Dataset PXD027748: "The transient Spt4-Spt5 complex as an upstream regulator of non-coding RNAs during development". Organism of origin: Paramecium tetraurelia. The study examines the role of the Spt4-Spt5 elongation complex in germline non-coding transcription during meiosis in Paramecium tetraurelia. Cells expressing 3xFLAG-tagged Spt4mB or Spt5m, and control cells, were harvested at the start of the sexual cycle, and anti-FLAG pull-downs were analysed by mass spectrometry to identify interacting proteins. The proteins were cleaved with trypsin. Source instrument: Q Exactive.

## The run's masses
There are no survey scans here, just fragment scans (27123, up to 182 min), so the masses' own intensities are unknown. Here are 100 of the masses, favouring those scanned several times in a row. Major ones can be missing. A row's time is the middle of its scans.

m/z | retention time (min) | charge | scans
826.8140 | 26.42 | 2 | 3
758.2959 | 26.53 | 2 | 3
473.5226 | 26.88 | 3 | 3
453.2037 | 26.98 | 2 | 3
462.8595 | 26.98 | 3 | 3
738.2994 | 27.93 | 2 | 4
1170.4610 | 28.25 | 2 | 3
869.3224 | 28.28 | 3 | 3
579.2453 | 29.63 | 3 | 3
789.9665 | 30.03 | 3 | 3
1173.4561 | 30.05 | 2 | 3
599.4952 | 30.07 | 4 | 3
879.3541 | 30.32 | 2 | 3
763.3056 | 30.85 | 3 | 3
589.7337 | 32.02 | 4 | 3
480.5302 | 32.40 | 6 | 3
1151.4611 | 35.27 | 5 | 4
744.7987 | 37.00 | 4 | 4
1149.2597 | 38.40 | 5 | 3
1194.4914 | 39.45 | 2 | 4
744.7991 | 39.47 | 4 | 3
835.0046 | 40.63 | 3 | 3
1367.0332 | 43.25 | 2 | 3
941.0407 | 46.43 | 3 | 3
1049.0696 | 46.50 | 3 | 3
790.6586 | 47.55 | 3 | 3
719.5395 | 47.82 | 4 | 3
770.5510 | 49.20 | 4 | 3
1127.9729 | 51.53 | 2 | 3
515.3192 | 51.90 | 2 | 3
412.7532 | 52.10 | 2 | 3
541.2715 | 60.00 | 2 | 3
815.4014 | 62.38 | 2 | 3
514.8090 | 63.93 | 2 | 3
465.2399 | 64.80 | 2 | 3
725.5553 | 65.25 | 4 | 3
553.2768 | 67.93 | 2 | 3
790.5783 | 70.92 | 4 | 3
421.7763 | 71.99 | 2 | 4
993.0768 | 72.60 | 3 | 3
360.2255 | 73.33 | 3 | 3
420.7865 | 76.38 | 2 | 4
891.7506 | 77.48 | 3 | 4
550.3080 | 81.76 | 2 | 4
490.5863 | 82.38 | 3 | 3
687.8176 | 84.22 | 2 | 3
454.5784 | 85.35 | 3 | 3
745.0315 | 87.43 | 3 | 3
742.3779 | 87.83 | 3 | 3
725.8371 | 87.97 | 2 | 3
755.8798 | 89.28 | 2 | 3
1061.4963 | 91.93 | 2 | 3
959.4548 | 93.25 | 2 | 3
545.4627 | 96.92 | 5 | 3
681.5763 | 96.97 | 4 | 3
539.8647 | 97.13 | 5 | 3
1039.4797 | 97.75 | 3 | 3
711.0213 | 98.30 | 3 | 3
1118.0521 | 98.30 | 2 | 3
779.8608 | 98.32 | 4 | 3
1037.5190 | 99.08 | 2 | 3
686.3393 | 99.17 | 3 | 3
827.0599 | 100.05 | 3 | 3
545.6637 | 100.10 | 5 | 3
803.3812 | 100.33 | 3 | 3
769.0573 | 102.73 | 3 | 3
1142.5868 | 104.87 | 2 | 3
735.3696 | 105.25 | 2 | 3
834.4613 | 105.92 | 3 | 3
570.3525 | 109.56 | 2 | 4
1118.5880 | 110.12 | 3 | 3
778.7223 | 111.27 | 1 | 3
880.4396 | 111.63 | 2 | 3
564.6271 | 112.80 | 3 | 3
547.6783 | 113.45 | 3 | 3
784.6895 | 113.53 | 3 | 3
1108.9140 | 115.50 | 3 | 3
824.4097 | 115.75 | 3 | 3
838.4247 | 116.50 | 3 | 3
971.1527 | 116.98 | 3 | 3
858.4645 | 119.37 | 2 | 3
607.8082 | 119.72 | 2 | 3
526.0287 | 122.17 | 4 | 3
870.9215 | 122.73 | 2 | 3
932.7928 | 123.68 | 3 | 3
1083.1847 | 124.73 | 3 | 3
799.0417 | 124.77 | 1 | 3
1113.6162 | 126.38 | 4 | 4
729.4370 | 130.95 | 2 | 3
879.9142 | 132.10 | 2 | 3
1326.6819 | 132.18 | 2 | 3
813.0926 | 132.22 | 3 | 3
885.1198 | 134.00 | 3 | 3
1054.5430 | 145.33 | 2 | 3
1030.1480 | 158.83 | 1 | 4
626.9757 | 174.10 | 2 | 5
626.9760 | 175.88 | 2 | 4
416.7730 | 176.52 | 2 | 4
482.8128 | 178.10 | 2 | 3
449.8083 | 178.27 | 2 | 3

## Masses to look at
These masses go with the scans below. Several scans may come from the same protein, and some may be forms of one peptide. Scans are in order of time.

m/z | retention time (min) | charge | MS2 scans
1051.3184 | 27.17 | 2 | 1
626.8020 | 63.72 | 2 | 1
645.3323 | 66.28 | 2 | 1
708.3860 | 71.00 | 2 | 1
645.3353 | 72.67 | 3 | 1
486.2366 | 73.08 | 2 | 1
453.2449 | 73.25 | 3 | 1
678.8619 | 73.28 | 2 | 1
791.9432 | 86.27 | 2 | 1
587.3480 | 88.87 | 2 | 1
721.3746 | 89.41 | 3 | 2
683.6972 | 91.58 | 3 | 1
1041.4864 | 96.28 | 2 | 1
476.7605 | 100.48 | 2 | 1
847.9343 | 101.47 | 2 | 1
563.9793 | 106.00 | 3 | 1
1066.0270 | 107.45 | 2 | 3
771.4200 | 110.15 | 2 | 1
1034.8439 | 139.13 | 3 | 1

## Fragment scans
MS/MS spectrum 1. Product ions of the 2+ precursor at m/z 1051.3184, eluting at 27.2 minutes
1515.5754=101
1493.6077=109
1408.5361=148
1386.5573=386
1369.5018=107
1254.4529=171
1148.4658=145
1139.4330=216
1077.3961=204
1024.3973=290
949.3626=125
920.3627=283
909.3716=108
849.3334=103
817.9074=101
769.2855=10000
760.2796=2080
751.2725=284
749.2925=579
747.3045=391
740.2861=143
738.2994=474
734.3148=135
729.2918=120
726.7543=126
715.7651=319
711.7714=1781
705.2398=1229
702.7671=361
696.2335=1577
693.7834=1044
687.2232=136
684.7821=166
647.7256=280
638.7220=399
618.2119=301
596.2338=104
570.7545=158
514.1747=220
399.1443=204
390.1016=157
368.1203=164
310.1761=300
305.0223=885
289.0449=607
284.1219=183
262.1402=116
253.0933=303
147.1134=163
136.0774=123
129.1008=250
Matched peaks: nothing assigned
Best hit: no peptide assigned

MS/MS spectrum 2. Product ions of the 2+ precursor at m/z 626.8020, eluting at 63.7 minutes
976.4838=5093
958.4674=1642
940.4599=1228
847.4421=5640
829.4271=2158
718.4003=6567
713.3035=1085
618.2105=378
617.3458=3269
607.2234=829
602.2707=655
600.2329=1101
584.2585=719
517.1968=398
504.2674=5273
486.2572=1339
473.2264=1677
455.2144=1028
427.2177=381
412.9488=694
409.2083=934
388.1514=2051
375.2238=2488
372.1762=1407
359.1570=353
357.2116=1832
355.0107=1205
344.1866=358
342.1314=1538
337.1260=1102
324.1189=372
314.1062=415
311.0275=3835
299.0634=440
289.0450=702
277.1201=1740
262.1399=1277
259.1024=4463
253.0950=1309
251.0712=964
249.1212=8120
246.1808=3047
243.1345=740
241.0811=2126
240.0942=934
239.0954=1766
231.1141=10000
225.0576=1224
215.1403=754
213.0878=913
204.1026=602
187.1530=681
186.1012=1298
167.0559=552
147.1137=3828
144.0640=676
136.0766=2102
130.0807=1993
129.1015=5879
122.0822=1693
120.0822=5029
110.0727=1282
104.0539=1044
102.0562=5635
Matched peaks: 147.1137 -> y1 +K, 246.1808 -> y2 +V, 375.2238 -> y3 +E, 504.2674 -> y4 +E, 617.3458 -> y5 +I, 718.4003 -> y6 +T, 847.4421 -> y7 +E, 976.4838 -> y8 +E, 277.1201 -> b2 +EF, 129.1015 -> y1-18, 357.2116 -> y3-18, 486.2572 -> y4-18, 829.4271 -> y7-18, 958.4674 -> y8-18, 388.1514 -> b3-18, 517.1968 -> b4-18, 102.0562 -> a1, 249.1212 -> a2, 215.1403 -> internal-TI, 243.1345 -> internal-IE, 372.1762 -> internal-IEE, 473.2264 -> internal-EETI, 120.0822 -> F immonium
Best hit: EFEETIEEVK
Estimated confidence: high
From: Alanine--tRNA ligase (GSPATT00016104001, A0DDZ5)

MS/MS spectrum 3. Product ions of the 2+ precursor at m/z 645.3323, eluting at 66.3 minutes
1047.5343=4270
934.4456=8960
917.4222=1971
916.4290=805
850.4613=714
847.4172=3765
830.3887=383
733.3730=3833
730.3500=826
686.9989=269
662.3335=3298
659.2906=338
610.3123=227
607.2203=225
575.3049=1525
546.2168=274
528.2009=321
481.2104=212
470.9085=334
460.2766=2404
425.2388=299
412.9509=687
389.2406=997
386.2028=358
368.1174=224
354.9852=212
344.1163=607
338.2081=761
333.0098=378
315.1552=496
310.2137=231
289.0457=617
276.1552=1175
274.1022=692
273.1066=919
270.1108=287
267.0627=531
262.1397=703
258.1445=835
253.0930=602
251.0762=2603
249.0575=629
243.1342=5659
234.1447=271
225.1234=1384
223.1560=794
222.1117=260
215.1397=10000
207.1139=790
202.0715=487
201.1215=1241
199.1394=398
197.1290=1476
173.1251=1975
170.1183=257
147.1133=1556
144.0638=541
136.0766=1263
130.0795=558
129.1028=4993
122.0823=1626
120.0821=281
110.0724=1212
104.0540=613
Matched peaks: 147.1133 -> y1 +K, 276.1552 -> y2 +E, 389.2406 -> y3 +L, 460.2766 -> y4 +A, 575.3049 -> y5 +D, 662.3335 -> y6 +S, 733.3730 -> y7 +A, 847.4172 -> y8 +N, 934.4456 -> y9 +S, 1047.5343 -> y10 +L, 243.1342 -> b2 +EL, 830.3887 -> b8, 129.1028 -> y1-18, 258.1445 -> y2-18, 916.4290 -> y9-18, 917.4222 -> y9-17, 225.1234 -> b2-18, 338.2081 -> b3-18, 425.2388 -> b4-18, 215.1397 -> a2, 201.1215 -> internal-LS, 274.1022 -> internal-ASD, 386.2028 -> internal-LSNA
Best hit: ELLSNASDALEK
Estimated confidence: high
From: Histidine kinase/HSP90-like ATPase domain-containing protein (GSPATT00017143001, A0DIA4)

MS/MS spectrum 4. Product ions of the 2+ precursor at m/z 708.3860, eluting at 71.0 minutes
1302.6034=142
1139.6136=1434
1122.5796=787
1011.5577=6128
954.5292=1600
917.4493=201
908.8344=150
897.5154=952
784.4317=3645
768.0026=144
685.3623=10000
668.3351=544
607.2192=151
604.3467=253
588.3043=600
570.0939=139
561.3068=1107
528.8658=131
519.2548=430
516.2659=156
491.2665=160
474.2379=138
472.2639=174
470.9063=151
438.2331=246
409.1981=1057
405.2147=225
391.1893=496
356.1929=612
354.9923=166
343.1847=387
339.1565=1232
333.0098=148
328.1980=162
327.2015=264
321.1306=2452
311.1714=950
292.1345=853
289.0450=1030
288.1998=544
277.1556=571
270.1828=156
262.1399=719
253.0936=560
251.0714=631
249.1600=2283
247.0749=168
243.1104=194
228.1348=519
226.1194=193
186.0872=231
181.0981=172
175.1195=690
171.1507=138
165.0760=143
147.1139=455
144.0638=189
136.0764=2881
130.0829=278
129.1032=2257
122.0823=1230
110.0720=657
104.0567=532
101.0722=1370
Matched peaks: 175.1195 -> y1 +R, 288.1998 -> y2 +L, 588.3043 -> y5 +GNE, 685.3623 -> y6 +P, 343.1847 -> y6(2+), 784.4317 -> y7 +V, 897.5154 -> y8 +I, 954.5292 -> y9 +G, 1011.5577 -> y10 +G, 1139.6136 -> y11 +Q, 277.1556 -> b2 +LY, 405.2147 -> b3 +Q, 519.2548 -> b5 +GG, 668.3351 -> y6-17, 1122.5796 -> y11-17, 561.3068 -> y11-18(2+), 249.1600 -> a2, 186.0872 -> internal-QG, 228.1348 -> internal-GGI, 243.1104 -> internal-QGG, 270.1828 -> internal-GIV, 327.2015 -> internal-GGIV, 356.1929 -> internal-QGGI, 101.0722 -> Q immonium, 136.0764 -> Y immonium
Best hit: LYQGGIVPGNELR
Estimated confidence: high
From: Alanine--tRNA ligase (GSPATT00016104001, A0DDZ5)

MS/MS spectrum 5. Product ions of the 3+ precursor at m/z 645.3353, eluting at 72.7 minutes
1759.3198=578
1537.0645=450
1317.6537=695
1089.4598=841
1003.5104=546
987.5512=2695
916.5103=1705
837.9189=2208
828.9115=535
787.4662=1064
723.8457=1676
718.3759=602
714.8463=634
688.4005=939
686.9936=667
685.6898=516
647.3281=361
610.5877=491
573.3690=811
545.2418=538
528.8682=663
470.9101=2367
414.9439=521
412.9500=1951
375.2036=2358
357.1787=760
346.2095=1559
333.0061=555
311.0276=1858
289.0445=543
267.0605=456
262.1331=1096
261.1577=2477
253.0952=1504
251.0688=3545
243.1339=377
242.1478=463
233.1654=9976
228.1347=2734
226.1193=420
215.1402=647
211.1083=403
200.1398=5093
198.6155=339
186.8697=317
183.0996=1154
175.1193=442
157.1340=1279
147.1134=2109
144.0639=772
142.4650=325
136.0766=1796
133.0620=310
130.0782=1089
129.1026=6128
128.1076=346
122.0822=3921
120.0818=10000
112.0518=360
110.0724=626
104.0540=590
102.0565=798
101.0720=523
Matched peaks: 147.1134 -> y1 +K, 346.2095 -> y3 +AQ, 573.3690 -> y5 +KV, 688.4005 -> y6 +D, 787.4662 -> y7 +V, 916.5103 -> y8 +E, 987.5512 -> y9 +A, 1317.6537 -> y12 +SDQ, 723.8457 -> y13(2+) +E, 261.1577 -> b2 +FI, 375.2036 -> b3 +N, 129.1026 -> y1-18, 714.8463 -> y13-18(2+), 828.9115 -> y15-17(2+), 233.1654 -> a2, 200.1398 -> internal-IN-28, 215.1402 -> internal-IE-28, 228.1347 -> internal-IN, 243.1339 -> internal-IE, 357.1787 -> internal-NIE, 101.0720 -> Q immonium, 102.0565 -> E immonium, 120.0818 -> F immonium
Best hit: FINIESDQAEVDKVAQK
Estimated confidence: high
From: Histidine kinase/HSP90-like ATPase domain-containing protein (GSPATT00017143001, A0DIA4)

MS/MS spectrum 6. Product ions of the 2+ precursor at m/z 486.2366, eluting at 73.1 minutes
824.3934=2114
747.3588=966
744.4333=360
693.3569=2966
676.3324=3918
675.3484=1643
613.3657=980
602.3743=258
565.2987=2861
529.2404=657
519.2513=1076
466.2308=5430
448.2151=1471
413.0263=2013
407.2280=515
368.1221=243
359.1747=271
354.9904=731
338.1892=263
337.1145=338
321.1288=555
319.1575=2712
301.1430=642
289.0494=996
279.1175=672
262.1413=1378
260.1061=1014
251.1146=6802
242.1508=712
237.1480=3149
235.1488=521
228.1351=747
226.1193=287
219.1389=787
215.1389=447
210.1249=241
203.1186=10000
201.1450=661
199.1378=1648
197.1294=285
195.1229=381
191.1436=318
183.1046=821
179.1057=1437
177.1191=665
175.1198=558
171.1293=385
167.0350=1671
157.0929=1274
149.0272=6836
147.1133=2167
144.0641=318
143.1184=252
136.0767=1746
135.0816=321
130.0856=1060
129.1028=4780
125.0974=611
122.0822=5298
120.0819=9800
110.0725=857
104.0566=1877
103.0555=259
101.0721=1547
Matched peaks: 147.1133 -> y1 +K, 262.1413 -> y2 +D, 319.1575 -> y3 +G, 466.2308 -> y4 +F, 565.2987 -> y5 +V, 693.3569 -> y6 +Q, 824.3934 -> y7 +M, 279.1175 -> b2 +FM, 129.1028 -> y1-18, 130.0856 -> y1-17, 448.2151 -> y4-18, 675.3484 -> y6-18, 676.3324 -> y6-17, 359.1747 -> internal-MQV, 101.0721 -> Q immonium, 120.0819 -> F immonium
Best hit: FMQVFGDK
Estimated confidence: high
From: Serine/threonine-protein phosphatase 2A 55 kDa regulatory subunit B (GSPATT00014083001, A0D7U9)

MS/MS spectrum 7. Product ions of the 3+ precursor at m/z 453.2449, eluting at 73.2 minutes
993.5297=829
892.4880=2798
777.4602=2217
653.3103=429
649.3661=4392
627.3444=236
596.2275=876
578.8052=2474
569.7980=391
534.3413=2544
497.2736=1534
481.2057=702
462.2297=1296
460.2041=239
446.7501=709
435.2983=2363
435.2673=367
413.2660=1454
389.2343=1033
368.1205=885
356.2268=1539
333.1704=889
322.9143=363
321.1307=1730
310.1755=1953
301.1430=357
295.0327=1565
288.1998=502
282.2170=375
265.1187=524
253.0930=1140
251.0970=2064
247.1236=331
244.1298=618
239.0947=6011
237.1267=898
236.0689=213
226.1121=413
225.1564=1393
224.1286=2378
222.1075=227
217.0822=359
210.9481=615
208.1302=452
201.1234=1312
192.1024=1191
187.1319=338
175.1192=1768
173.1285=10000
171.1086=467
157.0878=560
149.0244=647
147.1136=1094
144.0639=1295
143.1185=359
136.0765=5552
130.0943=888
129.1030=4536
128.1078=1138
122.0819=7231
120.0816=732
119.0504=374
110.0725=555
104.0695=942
Matched peaks: 175.1192 -> y1 +R, 288.1998 -> y2 +L, 435.2673 -> y3 +F, 534.3413 -> y4 +V, 649.3661 -> y5 +D, 777.4602 -> y6 +K, 389.2343 -> y6(2+), 892.4880 -> y7 +D, 446.7501 -> y7(2+), 993.5297 -> y8 +T, 497.2736 -> y8(2+), 578.8052 -> y9(2+) +Y, 201.1234 -> b2 +SI, 569.7980 -> y9-18(2+), 173.1285 -> a2, 217.0822 -> internal-TD, 244.1298 -> internal-DK, 265.1187 -> internal-YT, 460.2041 -> internal-TDKD, 120.0816 -> F immonium, 136.0765 -> Y immonium
Best hit: SIYTDKDVFLR selected as M+1
Estimated confidence: high
From: Histidine kinase/HSP90-like ATPase domain-containing protein (GSPATT00017143001, A0DIA4)

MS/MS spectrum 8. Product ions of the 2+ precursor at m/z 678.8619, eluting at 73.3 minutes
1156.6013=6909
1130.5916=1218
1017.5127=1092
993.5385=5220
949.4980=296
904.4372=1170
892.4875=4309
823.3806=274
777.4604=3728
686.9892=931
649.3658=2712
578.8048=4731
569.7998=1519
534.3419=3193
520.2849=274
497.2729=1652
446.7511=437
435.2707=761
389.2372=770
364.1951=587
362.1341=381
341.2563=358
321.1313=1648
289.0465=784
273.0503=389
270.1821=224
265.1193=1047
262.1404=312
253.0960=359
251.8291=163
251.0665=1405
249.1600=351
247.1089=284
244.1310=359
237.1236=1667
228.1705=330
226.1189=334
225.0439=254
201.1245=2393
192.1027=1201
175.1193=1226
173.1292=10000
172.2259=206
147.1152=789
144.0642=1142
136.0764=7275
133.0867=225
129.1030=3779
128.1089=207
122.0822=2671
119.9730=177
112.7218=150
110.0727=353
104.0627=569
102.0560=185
Matched peaks: 175.1193 -> y1 +R, 435.2707 -> y3 +FL, 534.3419 -> y4 +V, 649.3658 -> y5 +D, 777.4604 -> y6 +K, 389.2372 -> y6(2+), 892.4875 -> y7 +D, 446.7511 -> y7(2+), 993.5385 -> y8 +T, 497.2729 -> y8(2+), 1156.6013 -> y9 +Y, 578.8048 -> y9(2+), 201.1245 -> b2 +SI, 823.3806 -> b7, 569.7998 -> y9-18(2+), 904.4372 -> b8-18, 173.1292 -> a2, 237.1236 -> internal-YT-28, 244.1310 -> internal-DK, 247.1089 -> internal-YT-18, 265.1193 -> internal-YT, 136.0764 -> Y immonium
Best hit: SIYTDKDVFLR
Estimated confidence: high
From: Histidine kinase/HSP90-like ATPase domain-containing protein (GSPATT00017143001, A0DIA4)

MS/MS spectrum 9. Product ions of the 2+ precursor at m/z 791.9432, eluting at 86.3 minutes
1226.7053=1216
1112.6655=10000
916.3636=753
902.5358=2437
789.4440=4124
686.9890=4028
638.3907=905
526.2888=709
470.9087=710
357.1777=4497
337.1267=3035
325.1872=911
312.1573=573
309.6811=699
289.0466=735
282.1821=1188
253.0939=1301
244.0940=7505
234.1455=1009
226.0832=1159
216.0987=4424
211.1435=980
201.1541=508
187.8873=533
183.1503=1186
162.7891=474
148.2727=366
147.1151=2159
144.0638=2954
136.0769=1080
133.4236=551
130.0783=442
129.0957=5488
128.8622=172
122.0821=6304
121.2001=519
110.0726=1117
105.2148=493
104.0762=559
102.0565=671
Matched peaks: 147.1151 -> y1 +K, 234.1455 -> y2 +S, 789.4440 -> y7, 902.5358 -> y8 +I, 1112.6655 -> y10 +PI, 1226.7053 -> y11 +N, 244.0940 -> b2 +NE, 357.1777 -> b3 +L, 226.0832 -> b2-18, 216.0987 -> a2, 183.1503 -> internal-PI-28, 211.1435 -> internal-PI, 325.1872 -> internal-LNP, 638.3907 -> internal-PIISQV, 102.0565 -> E immonium
Best hit: NELNPIISQVQISK
Estimated confidence: high
From: Histidine kinase/HSP90-like ATPase domain-containing protein (GSPATT00017143001, A0DIA4)

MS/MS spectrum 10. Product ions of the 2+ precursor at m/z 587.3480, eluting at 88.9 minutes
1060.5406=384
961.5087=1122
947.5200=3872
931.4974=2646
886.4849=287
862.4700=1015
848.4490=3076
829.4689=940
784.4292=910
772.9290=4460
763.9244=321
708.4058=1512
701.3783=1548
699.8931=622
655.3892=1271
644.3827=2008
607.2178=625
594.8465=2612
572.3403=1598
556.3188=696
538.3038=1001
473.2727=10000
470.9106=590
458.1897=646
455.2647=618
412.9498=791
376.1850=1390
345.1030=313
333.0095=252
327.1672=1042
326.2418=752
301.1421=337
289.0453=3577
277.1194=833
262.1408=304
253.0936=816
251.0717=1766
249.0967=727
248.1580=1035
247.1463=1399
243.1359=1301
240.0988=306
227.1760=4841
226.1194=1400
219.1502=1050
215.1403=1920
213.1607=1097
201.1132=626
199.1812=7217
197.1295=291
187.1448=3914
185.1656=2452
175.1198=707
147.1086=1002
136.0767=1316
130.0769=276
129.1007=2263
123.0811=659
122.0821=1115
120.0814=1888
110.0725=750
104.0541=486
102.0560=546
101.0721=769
Matched peaks: 248.1580 -> y2 +TK, 473.2727 -> y4 +PQ, 572.3403 -> y5 +V, 701.3783 -> y6 +E, 848.4490 -> y7 +F, 947.5200 -> y8 +V, 227.1760 -> b2 +LI, 326.2418 -> b3 +V, 129.1007 -> y1-18, 455.2647 -> y4-18, 199.1812 -> a2, 327.1672 -> internal-PQT, 376.1850 -> internal-VFE, 101.0721 -> Q immonium, 102.0560 -> E immonium, 120.0814 -> F immonium
Best hit: LIVFEVPQTK
Estimated confidence: high
From: Serine/threonine-protein phosphatase 2A 55 kDa regulatory subunit B (GSPATT00014083001, A0D7U9)

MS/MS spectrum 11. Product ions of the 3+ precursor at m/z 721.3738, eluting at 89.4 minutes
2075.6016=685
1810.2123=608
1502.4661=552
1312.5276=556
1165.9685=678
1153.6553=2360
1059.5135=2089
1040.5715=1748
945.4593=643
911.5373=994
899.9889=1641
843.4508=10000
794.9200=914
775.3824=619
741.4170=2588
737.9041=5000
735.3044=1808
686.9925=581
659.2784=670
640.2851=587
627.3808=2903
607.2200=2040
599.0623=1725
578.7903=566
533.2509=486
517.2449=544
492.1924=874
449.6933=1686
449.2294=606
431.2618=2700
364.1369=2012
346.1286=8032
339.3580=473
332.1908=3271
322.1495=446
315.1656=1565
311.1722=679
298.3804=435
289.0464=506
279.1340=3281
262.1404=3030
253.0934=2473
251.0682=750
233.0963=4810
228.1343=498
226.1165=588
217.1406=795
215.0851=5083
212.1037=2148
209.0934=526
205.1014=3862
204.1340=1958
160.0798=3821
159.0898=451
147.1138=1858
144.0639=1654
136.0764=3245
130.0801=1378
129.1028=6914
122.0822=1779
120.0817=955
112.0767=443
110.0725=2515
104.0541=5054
Matched peaks: 147.1138 -> y1 +K, 204.1340 -> y2 +G, 332.1908 -> y3 +Q, 431.2618 -> y4 +V, 627.3808 -> y6 +PV, 741.4170 -> y7 +N, 911.5373 -> y9 +AV, 1040.5715 -> y10 +E, 1153.6553 -> y11 +L, 737.9041 -> y14(2+) +PSH, 794.9200 -> y15(2+) +N, 843.4508 -> y16(2+) +P, 899.9889 -> y17(2+) +L, 233.0963 -> b2 +MT, 364.1369 -> b3 +M, 129.1028 -> y1-18, 315.1656 -> y3-17, 215.0851 -> b2-18, 346.1286 -> b3-18, 205.1014 -> a2, 212.1037 -> internal-PN, 228.1343 -> internal-VQ, 311.1722 -> internal-VNP, 322.1495 -> internal-PSH, 104.0541 -> M immonium, 110.0725 -> H immonium
Best hit: MTMLPNPSHLEAVNPVVQGK
Estimated confidence: high
From: 2-oxoglutarate dehydrogenase, mitochondrial (PTMB.81, Q6BGE2)

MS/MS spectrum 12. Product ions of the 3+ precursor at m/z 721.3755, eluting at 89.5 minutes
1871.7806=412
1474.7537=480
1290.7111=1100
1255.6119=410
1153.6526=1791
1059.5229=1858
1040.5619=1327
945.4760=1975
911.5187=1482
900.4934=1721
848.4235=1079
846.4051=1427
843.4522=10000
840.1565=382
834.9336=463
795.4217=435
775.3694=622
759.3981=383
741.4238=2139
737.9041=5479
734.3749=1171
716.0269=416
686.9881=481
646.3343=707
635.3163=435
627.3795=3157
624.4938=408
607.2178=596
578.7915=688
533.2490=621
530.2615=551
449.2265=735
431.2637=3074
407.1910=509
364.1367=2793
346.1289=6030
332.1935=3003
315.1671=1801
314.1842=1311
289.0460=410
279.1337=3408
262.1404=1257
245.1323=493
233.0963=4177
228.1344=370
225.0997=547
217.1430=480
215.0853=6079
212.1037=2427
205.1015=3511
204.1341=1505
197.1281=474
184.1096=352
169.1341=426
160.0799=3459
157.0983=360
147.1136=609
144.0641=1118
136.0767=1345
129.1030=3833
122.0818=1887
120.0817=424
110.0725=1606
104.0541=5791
Same precursor as scan 11 and at about the same time. Shared peaks include scan 11's y4, y6, y7, y9, y10, y11, y14(2+) and y16(2+).
Matched peaks: 147.1136 -> y1 +K, 204.1341 -> y2 +G, 332.1935 -> y3 +Q, 431.2637 -> y4 +V, 627.3795 -> y6 +PV, 741.4238 -> y7 +N, 911.5187 -> y9 +AV, 1040.5619 -> y10 +E, 1153.6526 -> y11 +L, 1290.7111 -> y12 +H, 737.9041 -> y14(2+) +PS, 843.4522 -> y16(2+) +PN, 233.0963 -> b2 +MT, 364.1367 -> b3 +M, 129.1030 -> y1-18, 314.1842 -> y3-18, 315.1671 -> y3-17, 834.9336 -> y16-17(2+), 215.0853 -> b2-18, 346.1289 -> b3-18, 205.1015 -> a2, 169.1341 -> internal-PV-28, 184.1096 -> internal-PN-28, 197.1281 -> internal-PV, 212.1037 -> internal-PN, 225.0997 -> internal-SH, 228.1344 -> internal-VQ, 245.1323 -> internal-ML, 533.2490 -> internal-PNPSH, 635.3163 -> internal-PSHLEA, 646.3343 -> internal-PNPSHL, 104.0541 -> M immonium, 110.0725 -> H immonium
Best hit: MTMLPNPSHLEAVNPVVQGK
Estimated confidence: high
From: 2-oxoglutarate dehydrogenase, mitochondrial (PTMB.81, Q6BGE2)

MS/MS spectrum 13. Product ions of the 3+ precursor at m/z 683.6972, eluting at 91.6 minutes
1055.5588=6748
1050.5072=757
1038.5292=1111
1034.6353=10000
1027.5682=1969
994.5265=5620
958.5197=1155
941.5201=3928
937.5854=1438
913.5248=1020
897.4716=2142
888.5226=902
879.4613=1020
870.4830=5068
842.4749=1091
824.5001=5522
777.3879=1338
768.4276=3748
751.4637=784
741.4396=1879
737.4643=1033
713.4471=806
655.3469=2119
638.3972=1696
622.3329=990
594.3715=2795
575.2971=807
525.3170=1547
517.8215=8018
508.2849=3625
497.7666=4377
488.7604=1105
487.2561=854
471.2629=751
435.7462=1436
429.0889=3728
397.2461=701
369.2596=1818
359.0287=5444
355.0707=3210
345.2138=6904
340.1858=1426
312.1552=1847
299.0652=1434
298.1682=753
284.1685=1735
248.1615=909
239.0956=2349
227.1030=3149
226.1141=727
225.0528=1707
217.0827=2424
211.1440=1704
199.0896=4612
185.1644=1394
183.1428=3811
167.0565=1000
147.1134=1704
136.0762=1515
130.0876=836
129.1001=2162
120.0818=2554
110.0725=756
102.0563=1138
Matched peaks: 147.1134 -> y1 +K, 248.1615 -> y2 +T, 345.2138 -> y3 +P, 655.3469 -> y5 +FY, 768.4276 -> y6 +L, 897.4716 -> y7 +E, 994.5265 -> y8 +P, 497.7666 -> y8(2+), 369.2596 -> b3 +IVR, 594.3715 -> b5 +PQ, 741.4396 -> b6 +F, 870.4830 -> b7 +E, 435.7462 -> b7(2+), 941.5201 -> b8 +A, 471.2629 -> b8(2+), 1055.5588 -> b9 +N, 130.0876 -> y1-17, 879.4613 -> y7-18, 488.7604 -> y8-18(2+), 1038.5292 -> b9-17, 185.1644 -> a2, 713.4471 -> a6, 913.5248 -> a8, 1027.5682 -> a9, 227.1030 -> internal-PE, 340.1858 -> internal-PEL, 487.2561 -> internal-PELF, 102.0563 -> E immonium, 120.0818 -> F immonium, 136.0762 -> Y immonium
Best hit: IVRPQFEANPELFYPTK
Estimated confidence: high
From: Alanine--tRNA ligase (GSPATT00016104001, A0DDZ5)

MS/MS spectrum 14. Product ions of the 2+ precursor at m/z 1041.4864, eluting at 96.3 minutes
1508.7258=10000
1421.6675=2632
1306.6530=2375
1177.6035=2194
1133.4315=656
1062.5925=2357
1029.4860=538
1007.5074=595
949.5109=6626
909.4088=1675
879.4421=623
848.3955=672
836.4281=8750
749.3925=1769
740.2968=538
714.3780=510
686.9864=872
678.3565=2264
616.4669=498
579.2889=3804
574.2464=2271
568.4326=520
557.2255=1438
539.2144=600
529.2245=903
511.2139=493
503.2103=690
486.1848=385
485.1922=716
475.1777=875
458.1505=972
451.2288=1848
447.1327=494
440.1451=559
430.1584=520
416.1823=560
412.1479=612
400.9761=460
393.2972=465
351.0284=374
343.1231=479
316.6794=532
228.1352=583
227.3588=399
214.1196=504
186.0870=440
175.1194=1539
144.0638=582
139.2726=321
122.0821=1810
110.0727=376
Matched peaks: 175.1194 -> y1 +R, 451.2288 -> y3 +FE, 579.2889 -> y4 +Q, 678.3565 -> y5 +V, 749.3925 -> y6 +A, 836.4281 -> y7 +S, 949.5109 -> y8 +I, 1062.5925 -> y9 +I, 1306.6530 -> y11 +ED, 1508.7258 -> y13 +SD, 475.1777 -> b5, 574.2464 -> b6 +V, 343.1231 -> b4-18, 458.1505 -> b5-17, 557.2255 -> b6-17, 214.1196 -> internal-NV, 228.1352 -> internal-VQ, 447.1327 -> internal-SDED
Best hit: ASSDNVSDEDIISAVQFER
Estimated confidence: high
From: Serine/threonine-protein phosphatase 2A 55 kDa regulatory subunit B (GSPATT00014083001, A0D7U9)

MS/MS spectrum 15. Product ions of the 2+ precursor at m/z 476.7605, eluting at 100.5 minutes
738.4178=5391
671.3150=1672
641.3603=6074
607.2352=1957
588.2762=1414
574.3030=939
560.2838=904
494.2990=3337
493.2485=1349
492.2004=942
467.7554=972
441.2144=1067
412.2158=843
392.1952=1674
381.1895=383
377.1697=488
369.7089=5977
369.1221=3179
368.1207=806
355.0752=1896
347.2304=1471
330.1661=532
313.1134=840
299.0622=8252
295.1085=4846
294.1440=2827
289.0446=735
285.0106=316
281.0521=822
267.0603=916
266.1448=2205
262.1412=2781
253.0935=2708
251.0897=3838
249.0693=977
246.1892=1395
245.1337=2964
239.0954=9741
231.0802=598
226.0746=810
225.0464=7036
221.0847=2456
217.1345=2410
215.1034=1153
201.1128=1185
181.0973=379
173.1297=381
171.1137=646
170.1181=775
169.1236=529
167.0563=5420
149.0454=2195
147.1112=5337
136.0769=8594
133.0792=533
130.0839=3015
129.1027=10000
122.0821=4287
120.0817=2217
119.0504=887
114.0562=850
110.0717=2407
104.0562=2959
Matched peaks: 147.1112 -> y1 +K, 347.2304 -> y3 +TV, 494.2990 -> y4 +F, 641.3603 -> y5 +F, 738.4178 -> y6 +P, 369.7089 -> y6(2+), 114.0562 -> b1 +[Acetyl]-A, 215.1034 -> b2 +T, 129.1027 -> y1-18, 130.0839 -> y1-17, 294.1440 -> b3-18, 441.2144 -> b4-18, 588.2762 -> b5-18, 467.7554 -> parent-18(2+), 392.1952 -> internal-PFF, 493.2485 -> internal-TPFF, 120.0817 -> F immonium
Best hit: [Acetyl]-ATPFFTVK
Estimated confidence: high
From: a variant or close relative of 40S ribosomal protein S19 (GSPATT00008352001, A0CM56)

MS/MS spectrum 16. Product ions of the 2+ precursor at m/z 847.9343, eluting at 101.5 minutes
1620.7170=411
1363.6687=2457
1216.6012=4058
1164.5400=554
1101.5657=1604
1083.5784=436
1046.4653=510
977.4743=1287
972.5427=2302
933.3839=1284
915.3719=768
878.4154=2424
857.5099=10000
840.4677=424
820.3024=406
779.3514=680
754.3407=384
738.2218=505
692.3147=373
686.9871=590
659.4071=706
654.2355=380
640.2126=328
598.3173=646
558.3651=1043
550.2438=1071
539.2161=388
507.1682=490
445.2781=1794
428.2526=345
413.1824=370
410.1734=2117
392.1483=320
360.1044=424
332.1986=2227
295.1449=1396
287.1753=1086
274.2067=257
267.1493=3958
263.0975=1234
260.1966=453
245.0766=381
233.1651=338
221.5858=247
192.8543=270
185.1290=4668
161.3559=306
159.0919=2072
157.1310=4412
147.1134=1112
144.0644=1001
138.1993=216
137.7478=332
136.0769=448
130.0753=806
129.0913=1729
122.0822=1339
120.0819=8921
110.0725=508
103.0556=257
Matched peaks: 147.1134 -> y1 +K, 260.1966 -> y2 +I, 445.2781 -> y4 +NA, 558.3651 -> y5 +I, 659.4071 -> y6 +T, 857.5099 -> y8 +PT, 972.5427 -> y9 +D, 1101.5657 -> y10 +E, 1216.6012 -> y11 +D, 1363.6687 -> y12 +F, 185.1290 -> b2 +AI, 332.1986 -> b3 +F, 428.2526 -> y4-17, 840.4677 -> y8-17, 1083.5784 -> y10-18, 157.1310 -> a2, 245.0766 -> internal-DE, 267.1493 -> internal-FF-28, 295.1449 -> internal-FF, 360.1044 -> internal-DED, 392.1483 -> internal-FDE, 410.1734 -> internal-FFD, 539.2161 -> internal-FFDE, 598.3173 -> internal-PTTINA, 120.0819 -> F immonium
Best hit: AIFFDEDPTTINAIK
Estimated confidence: high
From: Alpha-tubulin,putative (alphaPT7, Q3SEF9)

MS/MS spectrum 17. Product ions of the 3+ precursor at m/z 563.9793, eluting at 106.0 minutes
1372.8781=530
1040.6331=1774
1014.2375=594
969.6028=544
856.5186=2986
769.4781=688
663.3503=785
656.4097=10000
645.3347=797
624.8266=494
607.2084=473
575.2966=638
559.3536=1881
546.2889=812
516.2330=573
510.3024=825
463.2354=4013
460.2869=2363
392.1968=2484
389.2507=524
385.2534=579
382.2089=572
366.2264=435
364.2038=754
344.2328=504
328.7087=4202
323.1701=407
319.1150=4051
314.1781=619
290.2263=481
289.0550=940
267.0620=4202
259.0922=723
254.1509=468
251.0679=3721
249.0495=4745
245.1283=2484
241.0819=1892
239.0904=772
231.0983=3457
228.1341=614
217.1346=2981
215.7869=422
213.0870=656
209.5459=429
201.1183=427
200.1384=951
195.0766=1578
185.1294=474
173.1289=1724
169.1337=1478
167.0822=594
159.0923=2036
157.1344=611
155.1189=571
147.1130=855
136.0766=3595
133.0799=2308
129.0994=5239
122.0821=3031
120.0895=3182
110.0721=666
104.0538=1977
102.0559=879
Matched peaks: 147.1130 -> y1 +K, 389.2507 -> y3 +NK, 460.2869 -> y4 +A, 559.3536 -> y5 +V, 656.4097 -> y6 +P, 328.7087 -> y6(2+), 769.4781 -> y7 +L, 385.2534 -> y7(2+), 856.5186 -> y8 +S, 969.6028 -> y9 +I, 1040.6331 -> y10 +A, 259.0922 -> b2 +EE, 241.0819 -> b2-18, 102.0559 -> a1, 231.0983 -> a2, 382.2089 -> internal-PVAN, 392.1968 -> internal-PFF, 463.2354 -> internal-PFFA, 510.3024 -> internal-PVANK, 663.3503 -> internal-PFFAIS
Best hit: EEPFFAISLPVANKK
Estimated confidence: high
From: USP domain-containing protein (GSPATT00010795001, A0CV10)

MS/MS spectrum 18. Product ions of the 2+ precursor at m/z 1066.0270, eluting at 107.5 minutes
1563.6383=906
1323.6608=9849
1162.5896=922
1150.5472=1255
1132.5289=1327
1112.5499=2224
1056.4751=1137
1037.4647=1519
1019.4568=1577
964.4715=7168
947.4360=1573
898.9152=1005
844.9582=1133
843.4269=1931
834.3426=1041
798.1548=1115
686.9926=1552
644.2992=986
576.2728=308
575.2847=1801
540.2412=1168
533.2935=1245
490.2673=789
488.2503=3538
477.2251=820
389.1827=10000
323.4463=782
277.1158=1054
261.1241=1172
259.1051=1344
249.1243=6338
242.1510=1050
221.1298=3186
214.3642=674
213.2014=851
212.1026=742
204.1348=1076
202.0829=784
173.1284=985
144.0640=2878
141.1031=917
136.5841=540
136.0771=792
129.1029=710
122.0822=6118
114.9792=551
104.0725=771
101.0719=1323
Matched peaks: 204.1348 -> y2 +GK, 533.2935 -> y5 +SEI, 843.4269 -> y7 +YF, 1323.6608 -> y12, 249.1243 -> b2 +TF, 490.2673 -> b4 +IQ, 129.1029 -> y1-18, 221.1298 -> a2, 101.0719 -> Q immonium, 136.0771 -> Y immonium
Best hit: TFIQSTEPNPTAYFSEIGK selected as M+1
Estimated confidence: fairly high
From: Alanine--tRNA ligase (GSPATT00016104001, A0DDZ5)

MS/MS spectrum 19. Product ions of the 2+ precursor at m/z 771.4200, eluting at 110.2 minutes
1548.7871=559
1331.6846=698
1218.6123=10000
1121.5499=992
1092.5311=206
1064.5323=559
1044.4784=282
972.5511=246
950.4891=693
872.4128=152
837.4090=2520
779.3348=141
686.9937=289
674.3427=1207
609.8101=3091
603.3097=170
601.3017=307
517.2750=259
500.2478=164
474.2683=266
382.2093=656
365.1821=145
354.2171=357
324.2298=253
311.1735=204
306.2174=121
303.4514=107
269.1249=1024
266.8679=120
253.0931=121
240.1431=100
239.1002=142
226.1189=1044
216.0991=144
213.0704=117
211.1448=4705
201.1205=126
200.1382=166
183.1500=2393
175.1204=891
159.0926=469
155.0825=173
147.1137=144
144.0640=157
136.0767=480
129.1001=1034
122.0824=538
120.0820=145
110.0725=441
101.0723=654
Matched peaks: 175.1204 -> y1 +R, 474.2683 -> y4 +LAD, 603.3097 -> y5 +E, 674.3427 -> y6 +A, 837.4090 -> y7 +Y, 950.4891 -> y8 +L, 1064.5323 -> y9 +N, 1121.5499 -> y10 +G, 1218.6123 -> y11 +P, 609.8101 -> y11(2+), 1331.6846 -> y12 +I, 211.1448 -> b2 +LP, 324.2298 -> b3 +I, 601.3017 -> y11-17(2+), 306.2174 -> b3-18, 183.1500 -> a2, 155.0825 -> internal-PG, 269.1249 -> internal-PGN, 382.2093 -> internal-IPGN, 136.0767 -> Y immonium
Best hit: LPIPGNLYAELADR
Estimated confidence: high
From: Alanine--tRNA ligase (GSPATT00016104001, A0DDZ5)

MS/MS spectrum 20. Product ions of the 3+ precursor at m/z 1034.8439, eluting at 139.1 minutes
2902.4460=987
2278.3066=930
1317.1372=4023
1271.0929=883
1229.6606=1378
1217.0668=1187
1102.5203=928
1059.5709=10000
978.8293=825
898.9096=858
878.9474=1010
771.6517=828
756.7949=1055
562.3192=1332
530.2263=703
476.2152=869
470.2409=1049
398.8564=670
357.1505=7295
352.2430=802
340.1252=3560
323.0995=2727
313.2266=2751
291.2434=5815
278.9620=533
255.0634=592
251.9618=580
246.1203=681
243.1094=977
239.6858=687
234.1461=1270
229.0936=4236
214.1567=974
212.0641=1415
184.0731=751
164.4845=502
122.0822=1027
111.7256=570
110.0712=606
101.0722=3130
Matched peaks: 234.1461 -> y2 +SK, 562.3192 -> y5 +SQI, 1059.5709 -> y10, 1229.6606 -> y12 +GI, 878.9474 -> y17(2+), 1317.1372 -> y24(2+), 229.0936 -> b2 +NN, 357.1505 -> b3 +Q, 470.2409 -> b4 +L, 1271.0929 -> b23(2+), 212.0641 -> b2-17, 340.1252 -> b3-17, 243.1094 -> internal-NQ, 530.2263 -> internal-IDDW, 101.0722 -> Q immonium, 110.0712 -> H immonium
Best hit: NNQLSIDDWIFAMSTHGIPADTISQISK
Estimated confidence: fairly high
From: Alanine--tRNA ligase (GSPATT00016104001, A0DDZ5)

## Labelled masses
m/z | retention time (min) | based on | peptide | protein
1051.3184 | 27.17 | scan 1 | unassigned | -
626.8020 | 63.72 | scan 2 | EFEETIEEVK | Alanine--tRNA ligase (A0DDZ5)
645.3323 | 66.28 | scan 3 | ELLSNASDALEK | Histidine kinase/HSP90-like ATPase domain-containing protein (A0DIA4)
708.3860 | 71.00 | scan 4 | LYQGGIVPGNELR | Alanine--tRNA ligase (A0DDZ5)
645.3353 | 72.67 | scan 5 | FINIESDQAEVDKVAQK | Histidine kinase/HSP90-like ATPase domain-containing protein (A0DIA4)
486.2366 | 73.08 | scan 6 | FMQVFGDK | Serine/threonine-protein phosphatase 2A 55 kDa regulatory subunit B (A0D7U9)
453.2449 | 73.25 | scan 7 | SIYTDKDVFLR selected as M+1 | Histidine kinase/HSP90-like ATPase domain-containing protein (A0DIA4)
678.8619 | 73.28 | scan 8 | SIYTDKDVFLR | Histidine kinase/HSP90-like ATPase domain-containing protein (A0DIA4)
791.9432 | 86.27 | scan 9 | NELNPIISQVQISK | Histidine kinase/HSP90-like ATPase domain-containing protein (A0DIA4)
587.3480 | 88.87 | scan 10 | LIVFEVPQTK | Serine/threonine-protein phosphatase 2A 55 kDa regulatory subunit B (A0D7U9)
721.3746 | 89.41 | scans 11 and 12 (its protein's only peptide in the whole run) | MTMLPNPSHLEAVNPVVQGK | PTMB.81 (rests on one peptide)
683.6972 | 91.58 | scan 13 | IVRPQFEANPELFYPTK | Alanine--tRNA ligase (A0DDZ5)
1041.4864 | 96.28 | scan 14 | ASSDNVSDEDIISAVQFER | Serine/threonine-protein phosphatase 2A 55 kDa regulatory subunit B (A0D7U9)
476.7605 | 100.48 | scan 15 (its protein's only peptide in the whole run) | [Acetyl]-ATPFFTVK | a variant or close relative of 40S ribosomal protein S19 (A0CM56) (rests on one peptide)
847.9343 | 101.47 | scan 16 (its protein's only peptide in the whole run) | AIFFDEDPTTINAIK | alphaPT7 (rests on one peptide)
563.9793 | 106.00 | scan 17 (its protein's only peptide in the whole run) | EEPFFAISLPVANKK | USP domain-containing protein (A0CV10) (rests on one peptide)
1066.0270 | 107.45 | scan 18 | TFIQSTEPNPTAYFSEIGK selected as M+1 | Alanine--tRNA ligase (A0DDZ5)
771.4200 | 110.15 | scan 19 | LPIPGNLYAELADR | Alanine--tRNA ligase (A0DDZ5)
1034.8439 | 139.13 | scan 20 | NNQLSIDDWIFAMSTHGIPADTISQISK | Alanine--tRNA ligase (A0DDZ5)

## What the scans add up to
- Scans 2, 4, 13, 18, 19 and 20: 6 peptides of Alanine--tRNA ligase (GSPATT00016104001, A0DDZ5). These scans cover residues 28-37, 52-68, 486-527, 737-749 and 864-882 of its 975 residues.
- Scans 3, 5, 7, 8 and 9: 4 peptides of Histidine kinase/HSP90-like ATPase domain-containing protein (GSPATT00017143001, A0DIA4). These scans cover residues 54-76, 492-508 and 539-552 of its 697 residues.
- Scans 6, 10 and 14: 3 peptides of Serine/threonine-protein phosphatase 2A 55 kDa regulatory subunit B (GSPATT00014083001, A0D7U9). These scans cover residues 8-34 and 48-57 of its 416 residues.